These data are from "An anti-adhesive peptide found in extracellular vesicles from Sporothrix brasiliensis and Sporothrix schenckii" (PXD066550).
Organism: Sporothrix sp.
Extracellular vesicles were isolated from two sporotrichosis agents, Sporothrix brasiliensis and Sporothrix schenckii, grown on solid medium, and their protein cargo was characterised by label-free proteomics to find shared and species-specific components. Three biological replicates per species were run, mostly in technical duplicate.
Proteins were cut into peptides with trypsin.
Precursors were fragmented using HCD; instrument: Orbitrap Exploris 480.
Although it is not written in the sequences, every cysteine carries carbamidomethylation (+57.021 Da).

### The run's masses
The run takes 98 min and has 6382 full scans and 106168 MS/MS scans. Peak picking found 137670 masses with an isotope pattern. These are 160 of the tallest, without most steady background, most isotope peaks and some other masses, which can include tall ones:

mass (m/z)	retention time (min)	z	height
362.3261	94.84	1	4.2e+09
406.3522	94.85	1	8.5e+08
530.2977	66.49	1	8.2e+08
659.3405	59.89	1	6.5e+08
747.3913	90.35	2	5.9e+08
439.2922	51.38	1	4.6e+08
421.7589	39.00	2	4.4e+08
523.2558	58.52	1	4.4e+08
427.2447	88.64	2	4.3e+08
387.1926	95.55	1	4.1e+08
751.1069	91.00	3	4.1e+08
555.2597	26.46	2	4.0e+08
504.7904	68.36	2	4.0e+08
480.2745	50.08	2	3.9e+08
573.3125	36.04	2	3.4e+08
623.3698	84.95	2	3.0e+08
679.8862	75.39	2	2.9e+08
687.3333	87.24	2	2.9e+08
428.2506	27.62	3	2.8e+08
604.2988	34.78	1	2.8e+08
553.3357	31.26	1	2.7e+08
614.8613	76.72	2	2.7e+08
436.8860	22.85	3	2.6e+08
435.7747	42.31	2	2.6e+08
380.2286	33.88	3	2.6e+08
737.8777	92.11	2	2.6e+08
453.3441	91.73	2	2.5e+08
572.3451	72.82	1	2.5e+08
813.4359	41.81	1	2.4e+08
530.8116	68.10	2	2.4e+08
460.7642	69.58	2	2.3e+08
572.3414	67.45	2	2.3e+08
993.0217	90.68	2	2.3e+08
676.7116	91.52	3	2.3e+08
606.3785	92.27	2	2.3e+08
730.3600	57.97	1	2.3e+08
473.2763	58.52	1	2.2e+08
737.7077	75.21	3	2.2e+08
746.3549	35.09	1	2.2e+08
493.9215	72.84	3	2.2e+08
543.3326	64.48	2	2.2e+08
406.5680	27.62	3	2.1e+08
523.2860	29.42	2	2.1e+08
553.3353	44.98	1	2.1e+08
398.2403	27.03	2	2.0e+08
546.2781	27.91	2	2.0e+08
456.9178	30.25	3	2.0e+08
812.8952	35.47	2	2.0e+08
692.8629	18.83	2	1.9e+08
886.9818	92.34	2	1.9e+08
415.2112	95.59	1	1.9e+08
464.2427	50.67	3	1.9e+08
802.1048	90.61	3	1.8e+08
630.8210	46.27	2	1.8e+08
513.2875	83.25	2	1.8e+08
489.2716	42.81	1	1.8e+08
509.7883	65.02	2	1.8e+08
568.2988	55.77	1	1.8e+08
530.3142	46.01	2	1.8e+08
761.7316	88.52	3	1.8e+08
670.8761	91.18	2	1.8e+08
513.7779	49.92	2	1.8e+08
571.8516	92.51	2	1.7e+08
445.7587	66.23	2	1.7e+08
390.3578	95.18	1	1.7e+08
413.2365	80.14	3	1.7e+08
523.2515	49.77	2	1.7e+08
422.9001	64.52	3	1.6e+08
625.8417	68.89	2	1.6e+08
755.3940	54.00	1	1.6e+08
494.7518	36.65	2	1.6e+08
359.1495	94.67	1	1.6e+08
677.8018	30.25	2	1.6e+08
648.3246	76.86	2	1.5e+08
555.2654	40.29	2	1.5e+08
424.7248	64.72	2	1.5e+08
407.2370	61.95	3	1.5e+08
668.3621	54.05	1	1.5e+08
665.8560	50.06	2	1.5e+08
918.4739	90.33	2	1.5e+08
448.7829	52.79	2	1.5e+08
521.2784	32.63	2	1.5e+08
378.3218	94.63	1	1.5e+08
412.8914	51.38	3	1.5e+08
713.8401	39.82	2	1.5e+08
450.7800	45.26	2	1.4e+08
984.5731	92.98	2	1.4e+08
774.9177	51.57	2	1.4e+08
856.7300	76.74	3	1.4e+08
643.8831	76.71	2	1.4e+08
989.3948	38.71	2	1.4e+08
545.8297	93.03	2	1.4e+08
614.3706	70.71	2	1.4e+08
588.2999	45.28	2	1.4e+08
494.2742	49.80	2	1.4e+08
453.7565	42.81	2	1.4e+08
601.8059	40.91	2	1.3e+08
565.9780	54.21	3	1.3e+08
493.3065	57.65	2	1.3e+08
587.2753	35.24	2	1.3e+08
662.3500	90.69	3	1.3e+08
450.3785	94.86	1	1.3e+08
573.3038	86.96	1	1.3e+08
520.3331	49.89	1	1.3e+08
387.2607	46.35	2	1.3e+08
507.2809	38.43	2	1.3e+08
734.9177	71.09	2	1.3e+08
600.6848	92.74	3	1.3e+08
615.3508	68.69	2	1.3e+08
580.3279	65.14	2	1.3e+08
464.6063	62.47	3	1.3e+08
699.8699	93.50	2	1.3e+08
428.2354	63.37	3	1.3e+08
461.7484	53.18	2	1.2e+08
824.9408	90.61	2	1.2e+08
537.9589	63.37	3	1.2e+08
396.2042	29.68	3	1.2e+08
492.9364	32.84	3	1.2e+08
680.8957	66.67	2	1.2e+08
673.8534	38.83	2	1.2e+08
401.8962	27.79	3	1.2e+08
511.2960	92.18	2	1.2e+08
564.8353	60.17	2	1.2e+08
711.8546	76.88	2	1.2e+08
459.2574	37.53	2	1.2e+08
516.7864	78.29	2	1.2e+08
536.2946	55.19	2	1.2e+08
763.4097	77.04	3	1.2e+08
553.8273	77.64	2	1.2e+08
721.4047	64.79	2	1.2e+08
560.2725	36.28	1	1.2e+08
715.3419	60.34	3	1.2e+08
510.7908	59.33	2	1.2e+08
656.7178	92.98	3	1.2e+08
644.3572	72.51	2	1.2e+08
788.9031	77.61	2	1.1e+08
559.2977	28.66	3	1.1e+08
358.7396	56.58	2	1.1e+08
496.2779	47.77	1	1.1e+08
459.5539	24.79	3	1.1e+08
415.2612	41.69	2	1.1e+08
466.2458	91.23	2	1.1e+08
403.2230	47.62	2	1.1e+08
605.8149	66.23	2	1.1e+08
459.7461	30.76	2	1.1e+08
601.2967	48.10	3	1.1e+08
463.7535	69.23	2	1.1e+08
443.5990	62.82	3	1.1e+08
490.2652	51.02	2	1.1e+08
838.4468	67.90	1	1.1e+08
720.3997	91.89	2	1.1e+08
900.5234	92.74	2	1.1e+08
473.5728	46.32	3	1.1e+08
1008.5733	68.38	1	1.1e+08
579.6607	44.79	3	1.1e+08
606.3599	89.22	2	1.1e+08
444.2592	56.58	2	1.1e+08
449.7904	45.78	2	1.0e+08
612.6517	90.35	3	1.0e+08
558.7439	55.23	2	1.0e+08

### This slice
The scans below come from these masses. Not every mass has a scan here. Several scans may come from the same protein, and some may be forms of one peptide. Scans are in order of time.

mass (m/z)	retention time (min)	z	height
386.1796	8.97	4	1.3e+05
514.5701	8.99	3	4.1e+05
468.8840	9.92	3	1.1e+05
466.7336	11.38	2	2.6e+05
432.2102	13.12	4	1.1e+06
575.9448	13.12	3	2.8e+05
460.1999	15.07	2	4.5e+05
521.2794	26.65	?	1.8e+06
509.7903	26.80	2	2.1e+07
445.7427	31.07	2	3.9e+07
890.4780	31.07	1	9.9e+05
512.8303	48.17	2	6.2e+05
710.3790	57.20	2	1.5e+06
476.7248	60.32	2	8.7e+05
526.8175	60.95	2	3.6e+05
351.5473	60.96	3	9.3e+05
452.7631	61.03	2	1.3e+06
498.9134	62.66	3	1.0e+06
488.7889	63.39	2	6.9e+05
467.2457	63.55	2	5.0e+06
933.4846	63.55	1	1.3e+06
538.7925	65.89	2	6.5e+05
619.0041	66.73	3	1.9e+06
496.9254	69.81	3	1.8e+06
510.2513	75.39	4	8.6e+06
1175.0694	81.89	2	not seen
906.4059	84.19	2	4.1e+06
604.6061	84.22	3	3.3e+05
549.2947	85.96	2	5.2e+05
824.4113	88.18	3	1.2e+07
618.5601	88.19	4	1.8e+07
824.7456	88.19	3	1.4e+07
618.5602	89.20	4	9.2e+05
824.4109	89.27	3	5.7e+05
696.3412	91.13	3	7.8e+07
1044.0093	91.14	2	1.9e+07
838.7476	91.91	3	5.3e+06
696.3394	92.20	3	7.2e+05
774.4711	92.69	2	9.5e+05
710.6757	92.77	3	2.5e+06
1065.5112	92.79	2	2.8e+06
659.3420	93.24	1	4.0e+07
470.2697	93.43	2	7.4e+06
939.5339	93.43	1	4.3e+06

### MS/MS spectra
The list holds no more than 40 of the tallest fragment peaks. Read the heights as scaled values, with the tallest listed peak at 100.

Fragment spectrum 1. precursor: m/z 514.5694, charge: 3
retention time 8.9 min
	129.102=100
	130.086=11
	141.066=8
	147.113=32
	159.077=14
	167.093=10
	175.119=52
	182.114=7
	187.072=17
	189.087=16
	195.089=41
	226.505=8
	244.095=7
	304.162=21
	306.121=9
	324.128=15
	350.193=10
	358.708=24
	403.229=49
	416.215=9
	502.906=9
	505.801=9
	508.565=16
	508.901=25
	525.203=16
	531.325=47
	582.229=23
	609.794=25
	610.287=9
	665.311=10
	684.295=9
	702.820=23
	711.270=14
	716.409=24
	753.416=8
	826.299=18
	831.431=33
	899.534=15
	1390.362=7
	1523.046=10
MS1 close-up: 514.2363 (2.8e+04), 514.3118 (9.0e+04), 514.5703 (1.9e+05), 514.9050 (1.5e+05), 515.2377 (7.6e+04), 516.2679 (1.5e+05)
Assignments:
159.08	int. GE-CO
167.09	a2
175.12	y1
187.07	int. GE
195.09	b2
244.10	int. GGE
304.16	y2
306.12	b3-H2O
324.13	b3
350.19	y6-NH3++
358.71	y6++
403.23	y3
416.22	y7++
508.57	parent-H2O+++
508.90	parent-NH3+++
525.20	b6
531.33	y4
582.23	b7
609.79	y12++
665.31	y13-H2O++
684.30	b14++
702.82	y14++
711.27	b8
716.41	y6
826.30	b9
831.43	y7
Putative peptide: HGESGGGEDGQKVER (0.99)
Source protein: Small ribosomal subunit protein eS1 (RPS1, A0ABP0AYB4, Sporothrix eucalyptigena)

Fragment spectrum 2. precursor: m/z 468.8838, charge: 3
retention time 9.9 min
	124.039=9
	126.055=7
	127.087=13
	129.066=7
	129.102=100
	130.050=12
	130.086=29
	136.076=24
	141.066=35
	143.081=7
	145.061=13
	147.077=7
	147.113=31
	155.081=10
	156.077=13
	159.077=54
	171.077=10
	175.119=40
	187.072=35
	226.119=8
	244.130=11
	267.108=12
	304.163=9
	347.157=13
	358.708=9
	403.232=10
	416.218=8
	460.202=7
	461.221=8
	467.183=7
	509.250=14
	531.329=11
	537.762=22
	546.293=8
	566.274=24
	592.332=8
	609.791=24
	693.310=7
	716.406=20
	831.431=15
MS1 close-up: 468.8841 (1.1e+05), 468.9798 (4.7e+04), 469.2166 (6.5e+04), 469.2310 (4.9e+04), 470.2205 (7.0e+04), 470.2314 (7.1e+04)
Against scan 1, this peptide measures about 137.06 Da lighter. The peaks in common include that scan's y2, y3, y4, y6, y6++, y7, y7++ and y12++. Moved by the same mass: that scan's b3 to 187.07 (b2 here).
Assignments:
145.06	int. SG
159.08	a2
175.12	y1
187.07	b2
304.16	y2
358.71	y6++
403.23	y3
416.22	y7++
509.25	y9++
531.33	y4
537.76	y10++
566.27	y11++
609.79	y12++
716.41	y6
831.43	y7
Putative peptide: GESGGGEDGQKVER (0.99)
Source protein: Small ribosomal subunit protein eS1 (RPS1, A0ABP0AYB4, Sporothrix eucalyptigena)

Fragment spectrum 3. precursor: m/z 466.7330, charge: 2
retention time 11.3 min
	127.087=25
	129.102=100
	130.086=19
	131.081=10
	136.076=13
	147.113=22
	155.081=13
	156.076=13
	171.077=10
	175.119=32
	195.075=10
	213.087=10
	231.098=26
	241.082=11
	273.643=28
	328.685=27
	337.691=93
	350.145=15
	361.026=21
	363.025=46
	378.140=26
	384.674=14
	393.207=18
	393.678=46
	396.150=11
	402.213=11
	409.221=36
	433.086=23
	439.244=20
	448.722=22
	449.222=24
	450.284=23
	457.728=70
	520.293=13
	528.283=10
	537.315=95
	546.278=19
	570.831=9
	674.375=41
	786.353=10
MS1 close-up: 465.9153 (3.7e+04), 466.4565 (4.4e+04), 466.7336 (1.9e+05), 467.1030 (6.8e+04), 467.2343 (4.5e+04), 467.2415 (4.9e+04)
Assignments:
129.10	y1-H2O
130.09	y1-NH3
147.11	y1
231.10	a2
241.08	b2-H2O
328.69	y5-H2O++
337.69	y5++
378.14	b3-H2O
384.67	b6-H2O++
393.21	y6-H2O++
393.68	b6++
396.15	b3
402.21	y6++
450.28	y3
457.73	parent-H2O++
520.29	y4-NH3
537.32	y4
674.38	y5
786.35	b6
Putative peptide: EEHSFRK (0.99)
Source protein: Small ribosomal subunit protein eS1 (RPS1, A0ABP0AYB4, Sporothrix eucalyptigena)

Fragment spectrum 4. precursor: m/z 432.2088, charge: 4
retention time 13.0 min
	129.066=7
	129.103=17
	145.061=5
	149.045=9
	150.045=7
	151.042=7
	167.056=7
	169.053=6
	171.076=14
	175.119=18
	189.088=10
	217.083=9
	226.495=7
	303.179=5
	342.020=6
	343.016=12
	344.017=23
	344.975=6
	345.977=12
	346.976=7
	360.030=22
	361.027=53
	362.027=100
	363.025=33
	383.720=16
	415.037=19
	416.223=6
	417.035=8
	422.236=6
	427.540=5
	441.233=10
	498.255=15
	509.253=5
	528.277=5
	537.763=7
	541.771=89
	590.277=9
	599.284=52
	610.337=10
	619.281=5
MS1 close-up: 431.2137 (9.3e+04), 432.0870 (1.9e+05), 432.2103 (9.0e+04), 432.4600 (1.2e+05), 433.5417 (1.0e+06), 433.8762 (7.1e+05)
Relative to scan 2, this peptide measures about 321.18 Da heavier. The peaks in common include that scan's y1, y7++, y9++ and y10++.
Assignments:
175.12	y1
416.22	y7++
509.25	y9++
537.76	y10++
Putative peptide: ALHGESGGGEDGQKVER (0.70)
Source protein: Small ribosomal subunit protein eS1 (RPS1, A0ABP0AYB4, Sporothrix eucalyptigena), if the peptide is right

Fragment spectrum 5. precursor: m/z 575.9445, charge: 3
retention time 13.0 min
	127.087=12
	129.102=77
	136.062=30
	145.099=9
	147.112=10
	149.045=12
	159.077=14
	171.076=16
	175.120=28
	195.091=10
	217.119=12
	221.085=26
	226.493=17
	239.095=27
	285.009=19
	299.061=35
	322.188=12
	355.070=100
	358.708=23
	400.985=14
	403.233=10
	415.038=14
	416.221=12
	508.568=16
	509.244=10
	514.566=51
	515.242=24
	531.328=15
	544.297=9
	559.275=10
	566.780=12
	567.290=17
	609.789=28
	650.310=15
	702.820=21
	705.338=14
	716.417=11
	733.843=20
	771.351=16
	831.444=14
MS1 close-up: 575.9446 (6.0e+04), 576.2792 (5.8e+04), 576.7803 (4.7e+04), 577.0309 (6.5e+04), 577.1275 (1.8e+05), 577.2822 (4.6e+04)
Relative to scan 1, the neutral mass is about 184.13 Da heavier. Shared peaks include scan 1's y3, y4, y6, y6++, y7, y7++, y12++ and y14++.
Assignments:
175.12	y1
322.19	b3
358.71	y6++
403.23	y3
416.22	y7++
509.24	y9++
531.33	y4
609.79	y12++
702.82	y14++
716.42	y6
771.35	y15++
831.44	y7
Putative peptide: ALHGESGGGEDGQKVER (0.99)
Source protein: Small ribosomal subunit protein eS1 (RPS1, A0ABP0AYB4, Sporothrix eucalyptigena)

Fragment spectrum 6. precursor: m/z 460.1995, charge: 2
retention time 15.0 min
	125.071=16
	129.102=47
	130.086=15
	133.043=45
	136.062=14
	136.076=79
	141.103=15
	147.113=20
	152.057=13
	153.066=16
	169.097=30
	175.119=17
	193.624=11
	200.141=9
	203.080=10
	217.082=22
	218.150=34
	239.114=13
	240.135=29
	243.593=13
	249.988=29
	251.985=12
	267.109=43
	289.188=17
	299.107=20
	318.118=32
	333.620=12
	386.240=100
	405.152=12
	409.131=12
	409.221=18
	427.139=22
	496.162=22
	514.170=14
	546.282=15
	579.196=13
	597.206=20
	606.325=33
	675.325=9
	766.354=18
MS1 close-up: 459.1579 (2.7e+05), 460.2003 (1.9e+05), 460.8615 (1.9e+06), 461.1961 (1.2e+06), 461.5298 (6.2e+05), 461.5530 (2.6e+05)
Assignments:
175.12	y1
217.08	a2
409.22	y3
546.28	y4
675.33	y5
Putative peptide: DEEHSFR (0.90)
Source protein: Small ribosomal subunit protein eS1 (RPS1, A0ABP0AYB4, Sporothrix eucalyptigena)

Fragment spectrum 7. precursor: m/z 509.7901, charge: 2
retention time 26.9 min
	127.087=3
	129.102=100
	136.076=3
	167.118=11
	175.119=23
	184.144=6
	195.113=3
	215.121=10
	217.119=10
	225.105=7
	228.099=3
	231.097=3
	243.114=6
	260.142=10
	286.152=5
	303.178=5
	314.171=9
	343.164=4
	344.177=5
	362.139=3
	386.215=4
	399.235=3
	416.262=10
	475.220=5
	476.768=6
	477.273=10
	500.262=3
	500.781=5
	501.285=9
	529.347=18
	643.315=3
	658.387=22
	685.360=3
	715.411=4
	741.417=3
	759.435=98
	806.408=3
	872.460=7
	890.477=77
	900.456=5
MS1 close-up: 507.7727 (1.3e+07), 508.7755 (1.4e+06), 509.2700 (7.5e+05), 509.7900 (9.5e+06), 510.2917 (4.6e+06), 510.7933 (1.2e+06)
Assignments:
175.12	y1
231.10	int. TE
243.11	b2-NH3
260.14	b2
286.15	y2-NH3
303.18	y2
362.14	int. MTE
399.24	y3-NH3
416.26	y3
475.22	int. MTEI
500.78	parent-H2O++
529.35	y4
658.39	y5
759.44	y6
872.46	y7-H2O
890.48	y7
Putative peptide: KMTEIIQR (0.99)
Source protein: Small ribosomal subunit protein eS1 (RPS1, A0ABP0AYB4, Sporothrix eucalyptigena)

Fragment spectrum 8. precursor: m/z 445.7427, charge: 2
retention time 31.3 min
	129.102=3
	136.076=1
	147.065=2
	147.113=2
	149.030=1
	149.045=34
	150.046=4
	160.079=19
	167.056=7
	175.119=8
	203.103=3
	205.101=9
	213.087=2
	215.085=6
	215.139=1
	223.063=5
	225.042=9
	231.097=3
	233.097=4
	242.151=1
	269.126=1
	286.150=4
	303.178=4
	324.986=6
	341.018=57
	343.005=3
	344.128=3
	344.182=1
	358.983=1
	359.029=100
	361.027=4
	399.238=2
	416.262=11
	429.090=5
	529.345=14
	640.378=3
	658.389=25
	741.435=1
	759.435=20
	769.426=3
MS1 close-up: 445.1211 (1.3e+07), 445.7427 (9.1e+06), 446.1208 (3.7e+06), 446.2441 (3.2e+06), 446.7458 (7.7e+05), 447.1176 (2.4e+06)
Relative to scan 7, this peptide measures about 128.09 Da lighter. Shared peaks include that scan's y1, y2, y3, y4, y5 and y6.
Assignments:
175.12	y1
205.10	a2
215.09	b2-H2O
233.10	b2
286.15	y2-NH3
303.18	y2
344.13	b3-H2O
344.18	int. TEI
399.24	y3-NH3
416.26	y3
529.35	y4
640.38	y5-H2O
658.39	y5
741.44	y6-H2O
759.44	y6
Putative peptide: MTEIIQR (0.99)
Source protein: Small ribosomal subunit protein eS1 (RPS1, A0ABP0AYB4, Sporothrix eucalyptigena)

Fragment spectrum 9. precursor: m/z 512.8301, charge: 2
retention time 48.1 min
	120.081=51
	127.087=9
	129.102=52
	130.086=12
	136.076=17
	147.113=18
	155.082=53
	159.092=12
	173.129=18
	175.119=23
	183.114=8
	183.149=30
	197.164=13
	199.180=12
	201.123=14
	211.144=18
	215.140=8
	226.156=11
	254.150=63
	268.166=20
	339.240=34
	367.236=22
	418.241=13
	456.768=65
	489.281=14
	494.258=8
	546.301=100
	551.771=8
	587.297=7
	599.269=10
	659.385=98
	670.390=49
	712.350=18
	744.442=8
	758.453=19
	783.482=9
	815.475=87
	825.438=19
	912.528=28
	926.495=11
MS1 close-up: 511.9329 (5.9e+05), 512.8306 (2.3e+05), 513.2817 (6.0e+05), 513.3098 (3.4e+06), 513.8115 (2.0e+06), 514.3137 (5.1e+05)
Assignments:
175.12	y1
670.39	y6
783.48	y7
Putative peptide: KLIPEVIGR (0.75)
Source protein: Small ribosomal subunit protein eS1 (RPS1, A0ABP0AYB4, Sporothrix eucalyptigena), if the peptide is right

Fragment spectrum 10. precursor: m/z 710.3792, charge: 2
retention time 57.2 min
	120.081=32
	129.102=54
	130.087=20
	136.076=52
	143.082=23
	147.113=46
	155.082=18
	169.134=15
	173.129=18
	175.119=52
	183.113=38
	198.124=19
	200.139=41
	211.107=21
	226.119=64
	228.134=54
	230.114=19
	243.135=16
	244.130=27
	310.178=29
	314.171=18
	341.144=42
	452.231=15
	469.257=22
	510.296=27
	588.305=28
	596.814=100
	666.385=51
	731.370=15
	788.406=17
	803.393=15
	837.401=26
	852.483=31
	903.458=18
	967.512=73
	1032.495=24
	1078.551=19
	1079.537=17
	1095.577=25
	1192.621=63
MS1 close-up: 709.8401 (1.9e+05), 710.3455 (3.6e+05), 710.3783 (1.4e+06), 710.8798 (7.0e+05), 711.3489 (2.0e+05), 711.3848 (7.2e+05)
Assignments:
129.10	y1-H2O
130.09	y1-NH3
136.08	Y immonium
147.11	y1
198.12	int. PQ-CO
200.14	a2
211.11	b2-NH3
226.12	int. PQ
228.13	b2
244.13	int. SVG
310.18	y2
341.14	int. PQD
510.30	y4
588.31	y11-NH3++
596.81	y11++
666.39	y6
852.48	y8
967.51	y9
1078.55	y10-NH3
1095.58	y10
1192.62	y11
Putative peptide: INPQDSVGVSLYK (0.99)
Source protein: Ribosome bioproteinsis protein tsr1 (TSR1, A0ABP0DVG3, Sporothrix epigloea)

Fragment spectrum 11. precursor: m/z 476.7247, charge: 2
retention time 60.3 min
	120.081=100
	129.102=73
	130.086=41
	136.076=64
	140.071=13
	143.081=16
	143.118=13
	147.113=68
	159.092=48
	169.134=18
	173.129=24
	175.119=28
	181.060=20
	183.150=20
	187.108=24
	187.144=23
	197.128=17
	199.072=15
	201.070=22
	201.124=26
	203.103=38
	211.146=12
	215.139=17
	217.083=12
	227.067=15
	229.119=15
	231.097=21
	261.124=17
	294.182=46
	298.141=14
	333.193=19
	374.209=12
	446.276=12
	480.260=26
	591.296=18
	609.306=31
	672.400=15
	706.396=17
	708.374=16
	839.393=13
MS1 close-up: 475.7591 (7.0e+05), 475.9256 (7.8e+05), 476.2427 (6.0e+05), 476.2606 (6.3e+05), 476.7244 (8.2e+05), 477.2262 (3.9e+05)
Assignments:
120.08	F immonium
129.10	y1-H2O
130.09	y1-NH3
147.11	y1
159.09	W immonium
217.08	a2
227.07	b2-H2O
294.18	y2
480.26	y3
591.30	y4-H2O
609.31	y4
708.37	y5
Putative peptide: EDVEWFK (0.99)
Source protein: Ribosome bioproteinsis protein tsr1 (TSR1, A0ABP0DVG3, Sporothrix epigloea)

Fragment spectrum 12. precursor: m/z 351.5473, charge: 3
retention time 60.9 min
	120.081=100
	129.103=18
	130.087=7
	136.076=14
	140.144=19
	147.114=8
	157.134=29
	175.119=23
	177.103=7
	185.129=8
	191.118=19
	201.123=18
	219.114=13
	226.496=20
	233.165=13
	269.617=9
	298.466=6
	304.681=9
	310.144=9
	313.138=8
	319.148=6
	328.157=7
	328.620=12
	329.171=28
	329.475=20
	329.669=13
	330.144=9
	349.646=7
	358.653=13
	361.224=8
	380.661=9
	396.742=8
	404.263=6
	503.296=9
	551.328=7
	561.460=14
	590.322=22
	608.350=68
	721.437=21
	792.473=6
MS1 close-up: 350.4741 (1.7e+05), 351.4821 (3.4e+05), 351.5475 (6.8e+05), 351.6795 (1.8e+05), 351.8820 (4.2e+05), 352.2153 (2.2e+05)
Assignments:
120.08	F immonium
157.13	int. AI-CO
175.12	y1
185.13	int. AI
191.12	int. FA-CO
219.11	int. FA
233.17	a2
304.68	y5++
361.22	y6++
396.74	y7++
404.26	y3
551.33	y4
608.35	y5
721.44	y6
792.47	y7
Putative peptide: LFAIGFTKR (0.99)
Source protein: Small ribosomal subunit protein eS1 (RPS1, A0ABP0AYB4, Sporothrix eucalyptigena)

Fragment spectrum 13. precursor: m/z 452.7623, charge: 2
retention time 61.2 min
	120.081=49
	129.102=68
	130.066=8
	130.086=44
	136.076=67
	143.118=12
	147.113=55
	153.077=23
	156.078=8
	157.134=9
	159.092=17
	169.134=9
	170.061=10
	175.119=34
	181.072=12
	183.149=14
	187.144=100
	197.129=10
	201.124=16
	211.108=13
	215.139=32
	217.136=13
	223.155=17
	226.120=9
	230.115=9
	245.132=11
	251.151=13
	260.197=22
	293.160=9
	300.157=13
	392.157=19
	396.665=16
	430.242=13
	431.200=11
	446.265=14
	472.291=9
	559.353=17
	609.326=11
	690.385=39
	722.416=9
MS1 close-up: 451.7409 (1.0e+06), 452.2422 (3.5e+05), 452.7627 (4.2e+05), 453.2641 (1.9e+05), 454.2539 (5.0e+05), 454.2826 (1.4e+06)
Assignments:
129.10	y1-H2O
130.09	y1-NH3
147.11	y1
187.14	a2
197.13	b2-H2O
215.14	b2
260.20	y2
300.16	int. LGE
446.27	y4
559.35	y5
690.39	y6
Putative peptide: TLMLGELK (0.99)
Source protein: Prp8 binding protein (SEUCBS140593_007225, A0ABP0CBH9, Sporothrix eucalyptigena)

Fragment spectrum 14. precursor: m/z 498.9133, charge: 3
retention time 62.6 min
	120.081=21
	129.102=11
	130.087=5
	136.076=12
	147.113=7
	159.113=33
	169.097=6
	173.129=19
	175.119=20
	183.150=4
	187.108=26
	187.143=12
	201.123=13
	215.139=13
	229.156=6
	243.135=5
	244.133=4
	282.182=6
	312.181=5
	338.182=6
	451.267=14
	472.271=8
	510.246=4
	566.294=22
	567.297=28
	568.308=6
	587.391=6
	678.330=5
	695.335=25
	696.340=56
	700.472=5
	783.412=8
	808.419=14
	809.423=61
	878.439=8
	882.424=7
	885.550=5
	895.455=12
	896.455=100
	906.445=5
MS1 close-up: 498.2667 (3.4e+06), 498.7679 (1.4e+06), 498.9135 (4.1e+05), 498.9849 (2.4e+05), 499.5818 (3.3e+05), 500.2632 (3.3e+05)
Assignments:
120.08	F immonium
129.10	y1-H2O
130.09	y1-NH3
147.11	y1
187.14	a2
215.14	b2
244.13	y2-H2O
510.25	y9++
783.41	b7
882.42	y8
Putative peptide: LTNFHGLDFTSDK (0.90)
Source protein: Small ribosomal subunit protein eS1 (RPS1, A0ABP0AYB4, Sporothrix eucalyptigena)

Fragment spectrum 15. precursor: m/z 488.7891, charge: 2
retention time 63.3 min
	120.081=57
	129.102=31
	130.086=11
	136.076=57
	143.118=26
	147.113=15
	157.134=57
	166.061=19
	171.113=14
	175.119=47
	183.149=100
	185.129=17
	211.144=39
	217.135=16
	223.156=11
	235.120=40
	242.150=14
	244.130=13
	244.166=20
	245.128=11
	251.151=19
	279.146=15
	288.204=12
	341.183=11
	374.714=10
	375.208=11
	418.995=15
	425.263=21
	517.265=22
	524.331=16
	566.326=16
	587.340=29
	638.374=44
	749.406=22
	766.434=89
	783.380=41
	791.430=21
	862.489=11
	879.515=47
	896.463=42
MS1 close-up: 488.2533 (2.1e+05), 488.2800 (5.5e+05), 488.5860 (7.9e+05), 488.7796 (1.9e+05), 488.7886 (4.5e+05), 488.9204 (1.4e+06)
Assignments:
175.12	y1
183.15	a2
211.14	b2
223.16	int. HI-CO
242.15	int. LQ
251.15	int. HI
288.20	y2
375.21	y6-NH3++
425.26	y3
524.33	y4
638.37	y5
749.41	y6-NH3
766.43	y6
862.49	y7-NH3
879.52	y7
Putative peptide: PLQNVHIR (0.99)
Source protein: Small ribosomal subunit protein eS1 (RPS1, A0ABP0AYB4, Sporothrix eucalyptigena)

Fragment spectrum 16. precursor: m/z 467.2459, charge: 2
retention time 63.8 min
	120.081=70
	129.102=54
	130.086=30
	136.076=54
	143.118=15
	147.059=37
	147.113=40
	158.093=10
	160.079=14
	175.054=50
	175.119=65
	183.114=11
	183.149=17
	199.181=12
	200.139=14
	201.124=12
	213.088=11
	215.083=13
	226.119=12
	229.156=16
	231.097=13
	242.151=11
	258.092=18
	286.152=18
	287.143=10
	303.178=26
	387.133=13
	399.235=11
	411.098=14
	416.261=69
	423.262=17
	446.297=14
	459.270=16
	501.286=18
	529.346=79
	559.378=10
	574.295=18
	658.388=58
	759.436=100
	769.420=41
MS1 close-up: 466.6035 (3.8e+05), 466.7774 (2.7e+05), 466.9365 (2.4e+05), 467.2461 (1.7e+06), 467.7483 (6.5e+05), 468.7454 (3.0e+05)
Against scan 8, this peptide measures about 43.01 Da heavier. Shared peaks include that scan's y1, y2, y3, y4, y5 and y6.
Assignments:
147.06	a1
158.09	y1-NH3
175.05	b1
175.12	y1
213.09	int. TE-H2O
231.10	int. TE
242.15	int. IQ
258.09	b2-H2O
286.15	y2-NH3
303.18	y2
387.13	b3-H2O
399.24	y3-NH3
416.26	y3
529.35	y4
658.39	y5
759.44	y6
Putative peptide: (carb)-MTEIIQR (0.90)
Source protein: Small ribosomal subunit protein eS1 (RPS1, A0ABP0AYB4, Sporothrix eucalyptigena)

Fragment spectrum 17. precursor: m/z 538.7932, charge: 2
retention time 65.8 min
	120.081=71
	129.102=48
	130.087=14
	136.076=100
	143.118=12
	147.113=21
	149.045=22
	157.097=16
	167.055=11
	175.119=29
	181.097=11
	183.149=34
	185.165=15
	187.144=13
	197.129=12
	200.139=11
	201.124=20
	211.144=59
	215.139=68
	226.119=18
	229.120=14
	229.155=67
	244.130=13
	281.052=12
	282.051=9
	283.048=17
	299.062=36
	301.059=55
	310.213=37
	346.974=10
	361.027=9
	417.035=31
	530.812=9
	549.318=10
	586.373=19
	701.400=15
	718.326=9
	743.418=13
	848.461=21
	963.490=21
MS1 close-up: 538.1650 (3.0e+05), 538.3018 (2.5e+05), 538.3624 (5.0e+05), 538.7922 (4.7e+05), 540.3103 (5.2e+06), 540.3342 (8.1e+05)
Assignments:
120.08	F immonium
175.12	y1
201.12	a2
229.12	b2
586.37	y5
701.40	y6
848.46	y7
963.49	y8
Putative peptide: IDFDAQVLR (0.90)
Source protein: Leucyl aminopeptidase yscIV (LAP2, A0ABP0BWA7, Sporothrix eucalyptigena)

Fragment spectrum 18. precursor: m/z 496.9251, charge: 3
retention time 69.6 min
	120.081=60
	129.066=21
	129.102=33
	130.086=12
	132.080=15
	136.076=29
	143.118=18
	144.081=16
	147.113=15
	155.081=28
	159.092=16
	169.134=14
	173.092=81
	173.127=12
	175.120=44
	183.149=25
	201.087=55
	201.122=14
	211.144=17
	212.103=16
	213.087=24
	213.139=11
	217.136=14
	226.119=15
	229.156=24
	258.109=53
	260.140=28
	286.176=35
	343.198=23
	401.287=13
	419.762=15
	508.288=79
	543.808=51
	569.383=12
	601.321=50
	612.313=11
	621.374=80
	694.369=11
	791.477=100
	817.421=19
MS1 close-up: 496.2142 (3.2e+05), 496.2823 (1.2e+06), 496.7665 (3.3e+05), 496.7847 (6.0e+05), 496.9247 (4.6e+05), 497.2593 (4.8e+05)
Assignments:
120.08	F immonium
159.09	W immonium
175.12	y1
260.14	a2
543.81	y9++
601.32	y10++
694.37	y11++
817.42	y7
Putative peptide: TWDIRPFAPTER (0.90)
Source protein: Prp8 binding protein (SEUCBS140593_007225, A0ABP0CBH9, Sporothrix eucalyptigena)

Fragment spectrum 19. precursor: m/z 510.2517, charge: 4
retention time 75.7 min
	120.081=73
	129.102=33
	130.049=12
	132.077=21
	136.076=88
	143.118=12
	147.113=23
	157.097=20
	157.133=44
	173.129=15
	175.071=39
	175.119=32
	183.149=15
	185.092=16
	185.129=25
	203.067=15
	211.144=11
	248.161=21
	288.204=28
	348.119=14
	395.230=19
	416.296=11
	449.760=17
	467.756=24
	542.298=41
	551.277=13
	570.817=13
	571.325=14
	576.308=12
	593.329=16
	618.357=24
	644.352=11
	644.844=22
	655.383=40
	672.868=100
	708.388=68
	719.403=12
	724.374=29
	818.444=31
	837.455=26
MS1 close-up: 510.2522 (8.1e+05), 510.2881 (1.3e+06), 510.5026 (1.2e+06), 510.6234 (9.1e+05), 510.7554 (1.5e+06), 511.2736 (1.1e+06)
Assignments:
120.08	F immonium
175.12	y1
288.20	y2
416.30	y3
576.31	y10++
618.36	y5
644.84	y11++
719.40	y6
Putative peptide: NCLTNFHGLDFTSDKLR (0.90)
Source protein: Small ribosomal subunit protein eS1 (RPS1, A0ABP0AYB4, Sporothrix eucalyptigena)

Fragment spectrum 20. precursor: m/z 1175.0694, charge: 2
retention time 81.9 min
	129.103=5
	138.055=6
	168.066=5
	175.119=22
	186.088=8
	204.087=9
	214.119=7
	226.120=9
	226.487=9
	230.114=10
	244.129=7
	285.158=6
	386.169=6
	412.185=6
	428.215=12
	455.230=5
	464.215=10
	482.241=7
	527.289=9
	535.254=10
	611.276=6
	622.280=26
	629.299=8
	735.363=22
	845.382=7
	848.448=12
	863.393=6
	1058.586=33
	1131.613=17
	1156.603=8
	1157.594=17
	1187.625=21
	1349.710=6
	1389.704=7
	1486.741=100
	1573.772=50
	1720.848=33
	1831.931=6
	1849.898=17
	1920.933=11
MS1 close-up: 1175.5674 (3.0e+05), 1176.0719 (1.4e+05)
Assignments:
175.12	y1
186.09	int. NA
214.12	int. VN
226.12	b3-H2O
244.13	b3
285.16	int. VNA
386.17	int. NAAE
412.19	b5-NH3
464.22	y4
482.24	b6-H2O
535.25	y5
611.28	b7-H2O
622.28	y6
629.30	b7
735.36	y7
845.38	b9-H2O
848.45	y8
863.39	b9
1058.59	y10
1187.63	y11
1389.70	y13
1486.74	y14
1573.77	y15
1720.85	y16
1849.90	y17
1920.93	y18
Putative peptide: GSVNAAEFSPSDEPIILSASSDR (0.99)
Source protein: Prp8 binding protein (SEUCBS140593_007225, A0ABP0CBH9, Sporothrix eucalyptigena)

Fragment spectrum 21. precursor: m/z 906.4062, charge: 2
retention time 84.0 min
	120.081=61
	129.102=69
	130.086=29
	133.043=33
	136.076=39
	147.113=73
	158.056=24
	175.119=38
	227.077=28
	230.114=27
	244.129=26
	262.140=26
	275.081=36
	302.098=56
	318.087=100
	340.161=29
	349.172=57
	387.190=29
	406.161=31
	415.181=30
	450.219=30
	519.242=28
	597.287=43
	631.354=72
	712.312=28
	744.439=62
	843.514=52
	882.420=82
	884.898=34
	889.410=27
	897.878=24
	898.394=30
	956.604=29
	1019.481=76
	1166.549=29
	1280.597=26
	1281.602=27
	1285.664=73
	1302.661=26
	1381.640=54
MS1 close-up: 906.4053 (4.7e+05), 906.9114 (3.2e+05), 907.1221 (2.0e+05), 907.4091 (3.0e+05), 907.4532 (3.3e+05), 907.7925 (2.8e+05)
Assignments:
120.08	F immonium
129.10	y1-H2O
130.09	y1-NH3
133.04	C(cam) immonium
147.11	y1
158.06	b1
244.13	y2-H2O
262.14	y2
318.09	b2
349.17	y3
450.22	y4
597.29	y5
712.31	y6
882.42	y8
1019.48	y9
1166.55	y10
1280.60	y11
1281.60	y11 isotope
1381.64	y12
Putative peptide: (carb)-NCLTNFHGLDFTSDK (0.90)
Source protein: Small ribosomal subunit protein eS1 (RPS1, A0ABP0AYB4, Sporothrix eucalyptigena)

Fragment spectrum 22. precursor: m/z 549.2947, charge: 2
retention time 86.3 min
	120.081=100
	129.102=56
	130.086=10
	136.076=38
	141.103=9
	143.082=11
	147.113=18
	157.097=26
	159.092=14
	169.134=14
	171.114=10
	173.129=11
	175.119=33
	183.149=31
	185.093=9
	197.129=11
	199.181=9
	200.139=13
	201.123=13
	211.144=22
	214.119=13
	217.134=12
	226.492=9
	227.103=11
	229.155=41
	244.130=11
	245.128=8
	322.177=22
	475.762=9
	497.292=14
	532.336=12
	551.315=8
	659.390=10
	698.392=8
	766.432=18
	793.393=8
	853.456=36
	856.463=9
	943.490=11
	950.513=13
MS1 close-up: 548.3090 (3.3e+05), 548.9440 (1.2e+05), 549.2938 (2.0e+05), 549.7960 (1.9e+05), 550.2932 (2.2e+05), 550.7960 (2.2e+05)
Assignments:
120.08	F immonium
175.12	y1
217.13	a2
245.13	b2
475.76	y8++
766.43	y6
853.46	y7
950.51	y8
Putative peptide: FPSSFFLPR (0.70)
Source protein: Mannosyltransferase (ALG9, A0ABP0DC01, Sporothrix epigloea), if the peptide is right

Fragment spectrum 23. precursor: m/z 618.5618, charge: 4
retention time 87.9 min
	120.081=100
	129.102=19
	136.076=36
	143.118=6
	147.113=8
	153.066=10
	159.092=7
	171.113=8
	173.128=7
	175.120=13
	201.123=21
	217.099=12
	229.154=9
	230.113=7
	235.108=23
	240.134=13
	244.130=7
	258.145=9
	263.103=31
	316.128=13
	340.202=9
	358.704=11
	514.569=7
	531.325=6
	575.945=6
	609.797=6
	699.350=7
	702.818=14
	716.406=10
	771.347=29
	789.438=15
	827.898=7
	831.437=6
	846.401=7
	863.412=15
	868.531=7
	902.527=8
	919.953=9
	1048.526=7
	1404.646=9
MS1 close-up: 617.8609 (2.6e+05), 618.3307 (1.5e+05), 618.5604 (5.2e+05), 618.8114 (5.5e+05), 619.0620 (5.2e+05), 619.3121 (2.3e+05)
Against scan 5, this peptide measures about 745.41 Da heavier. Shared peaks include scan 5's y1, y4, y6, y6++, y7, y12++, y14++ and y15++.
Assignments:
120.08	F immonium
143.12	int. LG-CO
171.11	int. LG
173.13	int. SL-CO
175.12	y1
201.12	int. SL
235.11	a2
240.13	int. LGS-H2O
258.15	int. LGS
263.10	b2
358.70	y6++
514.57	y15+++
531.33	y4
575.95	y17+++
609.80	y12++
699.35	b14++
702.82	y14++
716.41	y6
771.35	y15++
827.90	y16++
831.44	y7
863.41	y17++
919.95	y18++
1048.53	y21++
1404.65	y14
Putative peptide: FDLGSLLALHGESGGGEDGQKVER (0.99)
Source protein: Small ribosomal subunit protein eS1 (RPS1, A0ABP0AYB4, Sporothrix eucalyptigena)

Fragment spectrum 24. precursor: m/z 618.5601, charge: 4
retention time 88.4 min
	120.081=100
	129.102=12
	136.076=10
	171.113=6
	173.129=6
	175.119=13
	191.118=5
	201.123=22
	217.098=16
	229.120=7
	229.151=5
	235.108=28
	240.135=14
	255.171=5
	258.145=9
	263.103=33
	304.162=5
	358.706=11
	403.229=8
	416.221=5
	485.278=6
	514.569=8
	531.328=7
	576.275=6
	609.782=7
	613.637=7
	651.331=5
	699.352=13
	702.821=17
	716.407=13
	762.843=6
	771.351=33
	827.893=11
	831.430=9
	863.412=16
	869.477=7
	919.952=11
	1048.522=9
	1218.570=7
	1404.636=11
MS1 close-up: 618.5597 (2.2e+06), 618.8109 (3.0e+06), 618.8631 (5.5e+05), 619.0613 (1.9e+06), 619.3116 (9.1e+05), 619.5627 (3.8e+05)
The same precursor as scan 23. Recurring here: that scan's y14, y14++, y15++, y15+++, y16++, y17++, y18++ and y21++.
Assignments:
120.08	F immonium
171.11	int. LG
173.13	int. SL-CO
175.12	y1
201.12	int. SL
229.12	int. DL
235.11	a2
240.14	int. LGS-H2O
258.15	int. LGS
263.10	b2
304.16	y2
358.71	y6++
403.23	y3
416.22	y7++
514.57	y15+++
531.33	y4
613.64	y18+++
651.33	y19+++
699.35	b14++
702.82	y14++
716.41	y6
762.84	y15-NH3++
771.35	y15++
827.89	y16++
831.43	y7
863.41	y17++
919.95	y18++
1048.52	y21++
1218.57	y12
1404.64	y14
Putative peptide: FDLGSLLALHGESGGGEDGQKVER (0.99)
Source protein: Small ribosomal subunit protein eS1 (RPS1, A0ABP0AYB4, Sporothrix eucalyptigena)

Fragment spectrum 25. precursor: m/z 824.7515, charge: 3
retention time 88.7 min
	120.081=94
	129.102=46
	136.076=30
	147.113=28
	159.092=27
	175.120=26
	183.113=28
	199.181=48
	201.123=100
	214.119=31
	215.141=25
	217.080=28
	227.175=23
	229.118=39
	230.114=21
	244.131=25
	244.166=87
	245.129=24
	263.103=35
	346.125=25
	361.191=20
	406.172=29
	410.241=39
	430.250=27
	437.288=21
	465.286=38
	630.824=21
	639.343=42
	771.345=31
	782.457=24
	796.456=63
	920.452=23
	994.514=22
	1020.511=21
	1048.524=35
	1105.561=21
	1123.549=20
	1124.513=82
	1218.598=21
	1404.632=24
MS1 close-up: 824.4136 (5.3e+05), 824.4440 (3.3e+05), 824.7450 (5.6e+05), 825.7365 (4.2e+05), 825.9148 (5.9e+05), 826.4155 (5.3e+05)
Assignments:
120.08	F immonium
175.12	y1
263.10	b2
771.35	y15++
1048.52	y21++
1404.63	y14
Putative peptide: FDLGSLLALHGESGGGEDGQKVER with an M+1 precursor (0.60); or FGEVMRQQLEERLEFFASGAK (0.10)
Different peptides fit this precursor.
Source protein: Small ribosomal subunit protein eS1 (RPS1, A0ABP0AYB4, Sporothrix eucalyptigena), if the peptide is right

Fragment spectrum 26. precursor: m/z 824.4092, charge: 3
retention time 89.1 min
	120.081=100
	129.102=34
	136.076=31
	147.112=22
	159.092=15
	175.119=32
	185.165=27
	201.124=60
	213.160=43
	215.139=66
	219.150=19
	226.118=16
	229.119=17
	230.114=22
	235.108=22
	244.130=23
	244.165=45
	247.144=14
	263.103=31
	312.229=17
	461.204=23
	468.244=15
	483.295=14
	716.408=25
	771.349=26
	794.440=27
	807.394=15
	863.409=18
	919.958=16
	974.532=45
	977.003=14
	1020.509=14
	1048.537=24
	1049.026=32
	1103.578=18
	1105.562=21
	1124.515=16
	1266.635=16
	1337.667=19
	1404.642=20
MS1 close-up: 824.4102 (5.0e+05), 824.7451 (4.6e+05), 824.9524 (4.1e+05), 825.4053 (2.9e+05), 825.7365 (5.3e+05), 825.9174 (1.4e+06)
The same neutral mass as scan 24, at another charge. Recurring here: scan 24's b2, y1, y6, y14, y15++, y17++, y18++ and y21++.
Assignments:
120.08	F immonium
175.12	y1
235.11	a2
263.10	b2
716.41	y6
771.35	y15++
863.41	y17++
919.96	y18++
1048.54	y21++
1404.64	y14
Putative peptide: FDLGSLLALHGESGGGEDGQKVER (0.90)
Source protein: Small ribosomal subunit protein eS1 (RPS1, A0ABP0AYB4, Sporothrix eucalyptigena)

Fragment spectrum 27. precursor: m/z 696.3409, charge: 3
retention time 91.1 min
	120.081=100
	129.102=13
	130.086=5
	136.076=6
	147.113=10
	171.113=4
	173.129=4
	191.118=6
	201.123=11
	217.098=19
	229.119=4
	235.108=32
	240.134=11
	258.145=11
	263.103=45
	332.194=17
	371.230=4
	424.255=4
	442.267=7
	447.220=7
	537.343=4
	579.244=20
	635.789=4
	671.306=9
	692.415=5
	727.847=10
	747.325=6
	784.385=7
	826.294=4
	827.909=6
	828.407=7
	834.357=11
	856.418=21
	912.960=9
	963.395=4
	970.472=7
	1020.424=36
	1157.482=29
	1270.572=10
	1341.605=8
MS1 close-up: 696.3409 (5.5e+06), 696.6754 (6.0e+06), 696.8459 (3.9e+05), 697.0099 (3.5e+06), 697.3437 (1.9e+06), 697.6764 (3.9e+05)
Against scan 26, this peptide measures about 384.20 Da lighter. Shared peaks include scan 26's b2. Shifted by that mass, divided by the ion's charge: scan 26's y14 to 1020.42 (y11 here), y15++ to 579.24 (y12++ here), y17++ to 671.31 (y14++ here), y18++ to 727.85 (y15++ here), y21++ to 856.42 (y18++ here).
Assignments:
120.08	F immonium
129.10	y1-H2O
130.09	y1-NH3
147.11	y1
171.11	int. LG
173.13	int. SL-CO
201.12	int. SL
229.12	int. DL
235.11	a2
258.15	y2-NH3
263.10	b2
332.19	y3
371.23	int. LGSL
447.22	y4
579.24	y12++
635.79	y13++
671.31	y14++
727.85	y15++
747.33	y8
784.39	y16++
827.91	y17++
828.41	y17++ isotope
834.36	y9
856.42	y18++
912.96	y19++
963.40	y10
970.47	y20++
1020.42	y11
1157.48	y12
1270.57	y13
1341.61	y14
Putative peptide: FDLGSLLALHGESGGGEDGQK (0.99)
Source protein: Small ribosomal subunit protein eS1 (RPS1, A0ABP0AYB4, Sporothrix eucalyptigena)

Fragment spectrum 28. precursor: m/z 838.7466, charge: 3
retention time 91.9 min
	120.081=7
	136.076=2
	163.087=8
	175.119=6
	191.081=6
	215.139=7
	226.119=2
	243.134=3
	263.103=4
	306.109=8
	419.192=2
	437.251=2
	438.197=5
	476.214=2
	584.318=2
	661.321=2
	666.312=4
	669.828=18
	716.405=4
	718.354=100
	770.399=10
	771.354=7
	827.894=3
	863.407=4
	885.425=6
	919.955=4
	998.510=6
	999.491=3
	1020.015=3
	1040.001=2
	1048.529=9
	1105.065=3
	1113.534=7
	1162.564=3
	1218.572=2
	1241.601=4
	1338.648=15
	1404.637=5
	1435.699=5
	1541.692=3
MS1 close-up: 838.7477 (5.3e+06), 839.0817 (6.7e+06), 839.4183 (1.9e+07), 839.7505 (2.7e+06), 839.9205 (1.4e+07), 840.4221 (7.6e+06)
Compared with scan 23, this peptide measures about 43.00 Da heavier. Shared peaks include scan 23's y1, y6, y14, y15++, y16++, y17++, y18++ and y21++. Shifted by that mass: scan 23's b2 to 306.11.
Assignments:
120.08	F immonium
163.09	a1
175.12	y1
191.08	b1
306.11	b2
419.19	b3
476.21	b4
584.32	b11++
716.41	y6
771.35	y15++
827.89	y16++
863.41	y17++
919.96	y18++
999.49	y9-H2O
1020.02	y20++
1040.00	y21-NH3++
1048.53	y21++
1105.07	y22++
1113.53	y11-H2O
1218.57	y12
1404.64	y14
1541.69	y15
Putative peptide: (carb)-FDLGSLLALHGESGGGEDGQKVER (0.85)
Source protein: Small ribosomal subunit protein eS1 (RPS1, A0ABP0AYB4, Sporothrix eucalyptigena)

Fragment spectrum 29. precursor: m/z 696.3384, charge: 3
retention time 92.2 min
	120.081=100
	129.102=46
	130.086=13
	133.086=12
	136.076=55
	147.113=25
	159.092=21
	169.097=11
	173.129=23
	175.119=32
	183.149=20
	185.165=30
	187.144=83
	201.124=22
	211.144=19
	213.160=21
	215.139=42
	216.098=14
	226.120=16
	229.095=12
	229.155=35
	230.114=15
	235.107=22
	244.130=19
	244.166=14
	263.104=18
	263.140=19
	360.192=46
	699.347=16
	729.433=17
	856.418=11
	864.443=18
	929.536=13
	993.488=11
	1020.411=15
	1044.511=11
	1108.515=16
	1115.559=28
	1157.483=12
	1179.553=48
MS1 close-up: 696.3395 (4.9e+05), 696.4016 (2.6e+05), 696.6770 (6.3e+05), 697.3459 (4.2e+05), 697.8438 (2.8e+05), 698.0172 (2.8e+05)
The same precursor as scan 27. Recurring here: scan 27's b2, y1, y11, y12 and y18++.
Assignments:
120.08	F immonium
129.10	y1-H2O
130.09	y1-NH3
147.11	y1
235.11	a2
263.10	b2
856.42	y18++
1020.41	y11
1157.48	y12
Putative peptide: FDLGSLLALHGESGGGEDGQK (0.90)
Source protein: Small ribosomal subunit protein eS1 (RPS1, A0ABP0AYB4, Sporothrix eucalyptigena)

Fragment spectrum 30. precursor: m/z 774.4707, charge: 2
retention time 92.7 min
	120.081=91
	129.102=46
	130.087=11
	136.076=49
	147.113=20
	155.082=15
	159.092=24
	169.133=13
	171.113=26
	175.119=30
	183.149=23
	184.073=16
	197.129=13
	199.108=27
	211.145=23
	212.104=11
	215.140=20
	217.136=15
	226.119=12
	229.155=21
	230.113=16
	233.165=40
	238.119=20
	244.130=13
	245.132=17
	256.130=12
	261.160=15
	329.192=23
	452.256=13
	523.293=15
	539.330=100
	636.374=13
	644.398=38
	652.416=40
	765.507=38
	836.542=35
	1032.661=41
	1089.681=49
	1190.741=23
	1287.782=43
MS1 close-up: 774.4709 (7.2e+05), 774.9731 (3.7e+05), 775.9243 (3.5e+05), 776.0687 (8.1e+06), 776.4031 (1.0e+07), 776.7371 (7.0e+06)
Assignments:
120.08	F immonium
155.08	int. GP
169.13	int. PV-CO
171.11	int. VA
175.12	y1
183.15	int. LP-CO
197.13	int. PV
199.11	int. PT
211.15	int. LP
233.17	a2
238.12	int. PTG-H2O
256.13	int. PTG
261.16	b2
329.19	y3
523.29	int. PTGPVA
539.33	y5
644.40	y13++
652.42	y6
765.51	y7
836.54	y8
1032.66	y10
1089.68	y11
1190.74	y12
1287.78	y13
Putative peptide: FLPTGPVALLPLPGR (0.99)
Source protein: Ubiquinone biosynthesis monooxygenase COQ6, mitochondrial (COQ6, A0ABP0BGK0, Sporothrix eucalyptigena)

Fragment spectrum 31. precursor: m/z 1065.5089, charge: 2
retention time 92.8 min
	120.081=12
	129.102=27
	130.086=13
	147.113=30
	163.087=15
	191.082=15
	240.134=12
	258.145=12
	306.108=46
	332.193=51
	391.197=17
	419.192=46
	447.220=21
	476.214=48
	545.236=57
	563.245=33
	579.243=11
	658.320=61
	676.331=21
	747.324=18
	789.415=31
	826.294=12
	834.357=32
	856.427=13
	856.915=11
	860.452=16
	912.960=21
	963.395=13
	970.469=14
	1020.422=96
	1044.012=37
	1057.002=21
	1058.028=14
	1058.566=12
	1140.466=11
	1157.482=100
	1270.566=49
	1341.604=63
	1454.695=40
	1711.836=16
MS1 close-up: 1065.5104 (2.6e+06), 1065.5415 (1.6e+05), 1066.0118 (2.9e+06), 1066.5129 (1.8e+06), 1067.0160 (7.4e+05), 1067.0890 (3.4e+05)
Against scan 27, the neutral mass is about 43.00 Da heavier. Shared peaks include that scan's y10, y11, y12, y12++, y13, y14, y19++ and y20++. Shifted by that mass: scan 27's b2 to 306.11.
Assignments:
120.08	F immonium
129.10	y1-H2O
130.09	y1-NH3
147.11	y1
163.09	a1
191.08	b1
258.15	y2-NH3
306.11	b2
332.19	y3
391.20	a3
419.19	b3
447.22	y4
476.21	b4
545.24	b5-H2O
563.25	b5
579.24	y12++
658.32	b6-H2O
676.33	b6
747.32	y8
789.42	b7
834.36	y9
860.45	b8
912.96	y19++
963.40	y10
970.47	y20++
1020.42	y11
1057.00	parent-NH3++
1140.47	y12-NH3
1157.48	y12
1270.57	y13
1341.60	y14
1454.70	y15
1711.84	y18
Putative peptide: (carb)-FDLGSLLALHGESGGGEDGQK (0.90)
Source protein: Small ribosomal subunit protein eS1 (RPS1, A0ABP0AYB4, Sporothrix eucalyptigena)

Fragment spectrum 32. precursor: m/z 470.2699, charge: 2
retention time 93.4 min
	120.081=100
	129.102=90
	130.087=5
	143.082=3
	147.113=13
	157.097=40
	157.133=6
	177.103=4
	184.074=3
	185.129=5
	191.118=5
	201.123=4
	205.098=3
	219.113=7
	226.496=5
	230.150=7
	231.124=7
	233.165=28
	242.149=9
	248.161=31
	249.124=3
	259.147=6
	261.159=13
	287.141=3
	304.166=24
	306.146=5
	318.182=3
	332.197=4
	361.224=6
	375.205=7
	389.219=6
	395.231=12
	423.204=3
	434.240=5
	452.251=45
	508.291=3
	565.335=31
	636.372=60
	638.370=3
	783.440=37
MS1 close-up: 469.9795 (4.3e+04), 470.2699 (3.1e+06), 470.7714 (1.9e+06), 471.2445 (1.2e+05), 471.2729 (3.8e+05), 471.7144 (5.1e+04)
Assignments:
120.08	F immonium
129.10	a1
130.09	y1-NH3
147.11	y1
157.10	b1
157.13	int. AI-CO
177.10	int. GF-CO
185.13	int. AI
191.12	int. FA-CO
205.10	int. GF
219.11	int. FA
230.15	y2-H2O
242.15	int. AIG
248.16	y2
249.12	int. FT
304.17	b2
306.15	int. GFT
318.18	int. IGF
332.20	int. FAI
375.21	b3
389.22	int. FAIG
395.23	y3
434.24	y4-H2O
452.25	y4
565.34	y5
636.37	y6
783.44	y7
Putative peptide: (carb)-LFAIGFTK (0.90)
Source protein: Small ribosomal subunit protein eS1 (RPS1, A0ABP0AYB4, Sporothrix eucalyptigena)

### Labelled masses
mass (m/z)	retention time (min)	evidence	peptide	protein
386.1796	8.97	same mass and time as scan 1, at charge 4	HGESGGGEDGQKVER	RPS1
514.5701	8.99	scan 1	HGESGGGEDGQKVER	RPS1
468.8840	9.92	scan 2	GESGGGEDGQKVER	RPS1
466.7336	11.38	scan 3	EEHSFRK	RPS1
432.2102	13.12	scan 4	ALHGESGGGEDGQKVER (uncertain)	RPS1, if the peptide is right
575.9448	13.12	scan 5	ALHGESGGGEDGQKVER	RPS1
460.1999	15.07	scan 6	DEEHSFR	RPS1
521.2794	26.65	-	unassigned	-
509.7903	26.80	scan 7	KMTEIIQR	RPS1
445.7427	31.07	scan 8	MTEIIQR	RPS1
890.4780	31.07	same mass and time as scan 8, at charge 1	MTEIIQR	RPS1
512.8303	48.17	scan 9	KLIPEVIGR (uncertain)	RPS1, if the peptide is right
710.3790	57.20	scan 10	INPQDSVGVSLYK	TSR1
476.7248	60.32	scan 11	EDVEWFK	TSR1
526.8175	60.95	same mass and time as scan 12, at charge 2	LFAIGFTKR	RPS1
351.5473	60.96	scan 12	LFAIGFTKR	RPS1
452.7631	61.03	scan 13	TLMLGELK	Prp8 binding protein (A0ABP0CBH9)
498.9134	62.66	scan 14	LTNFHGLDFTSDK	RPS1
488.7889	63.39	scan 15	PLQNVHIR	RPS1
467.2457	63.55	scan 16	(carb)-MTEIIQR	RPS1
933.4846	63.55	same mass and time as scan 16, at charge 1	(carb)-MTEIIQR	RPS1
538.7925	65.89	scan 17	IDFDAQVLR	LAP2
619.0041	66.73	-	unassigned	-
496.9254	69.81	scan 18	TWDIRPFAPTER	Prp8 binding protein (A0ABP0CBH9)
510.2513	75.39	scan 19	NCLTNFHGLDFTSDKLR	RPS1
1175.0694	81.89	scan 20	GSVNAAEFSPSDEPIILSASSDR	Prp8 binding protein (A0ABP0CBH9)
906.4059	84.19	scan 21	(carb)-NCLTNFHGLDFTSDK	RPS1
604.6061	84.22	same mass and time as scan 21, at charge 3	(carb)-NCLTNFHGLDFTSDK	RPS1
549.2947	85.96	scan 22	FPSSFFLPR (uncertain)	ALG9, if the peptide is right
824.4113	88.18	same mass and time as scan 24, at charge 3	FDLGSLLALHGESGGGEDGQKVER	RPS1
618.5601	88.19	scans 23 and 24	FDLGSLLALHGESGGGEDGQKVER	RPS1
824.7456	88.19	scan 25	FDLGSLLALHGESGGGEDGQKVER with an M+1 precursor (uncertain)	RPS1, if the peptide is right
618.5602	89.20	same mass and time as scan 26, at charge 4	FDLGSLLALHGESGGGEDGQKVER	RPS1
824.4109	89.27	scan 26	FDLGSLLALHGESGGGEDGQKVER	RPS1
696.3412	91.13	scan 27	FDLGSLLALHGESGGGEDGQK	RPS1
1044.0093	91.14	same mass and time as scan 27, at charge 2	FDLGSLLALHGESGGGEDGQK	RPS1
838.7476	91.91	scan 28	(carb)-FDLGSLLALHGESGGGEDGQKVER	RPS1
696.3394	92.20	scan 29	FDLGSLLALHGESGGGEDGQK	RPS1
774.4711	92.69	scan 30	FLPTGPVALLPLPGR	COQ6
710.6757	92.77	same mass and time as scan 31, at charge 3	(carb)-FDLGSLLALHGESGGGEDGQK	RPS1
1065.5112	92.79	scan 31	(carb)-FDLGSLLALHGESGGGEDGQK	RPS1
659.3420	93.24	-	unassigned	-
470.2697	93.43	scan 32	(carb)-LFAIGFTK	RPS1
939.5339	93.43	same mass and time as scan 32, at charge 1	(carb)-LFAIGFTK	RPS1

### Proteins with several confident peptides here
- Scans 1, 2, 3, 5, 6, 7, 8, 12, 14, 15, 16, 19, 21, 23, 24, 26, 27, 28, 29, 31 and 32: 15 peptides of Small ribosomal subunit protein eS1 (RPS1, A0ABP0AYB4, Sporothrix eucalyptigena). These scans cover residues 81-88, 100-116, 142-150, 172-179, 211-218 and 228-251 of its 261 residues. Scans 4, 9 and 25 may belong here too.
- Scans 10 and 11: 2 peptides of Ribosome bioproteinsis protein tsr1 (TSR1, A0ABP0DVG3, Sporothrix epigloea). These scans cover residues 750-756 and 788-800 of its 833 residues.
- Scans 13, 18 and 20: 3 peptides of Prp8 binding protein (SEUCBS140593_007225, A0ABP0CBH9, Sporothrix eucalyptigena). These scans cover residues 256-267 and 323-353 of its 353 residues.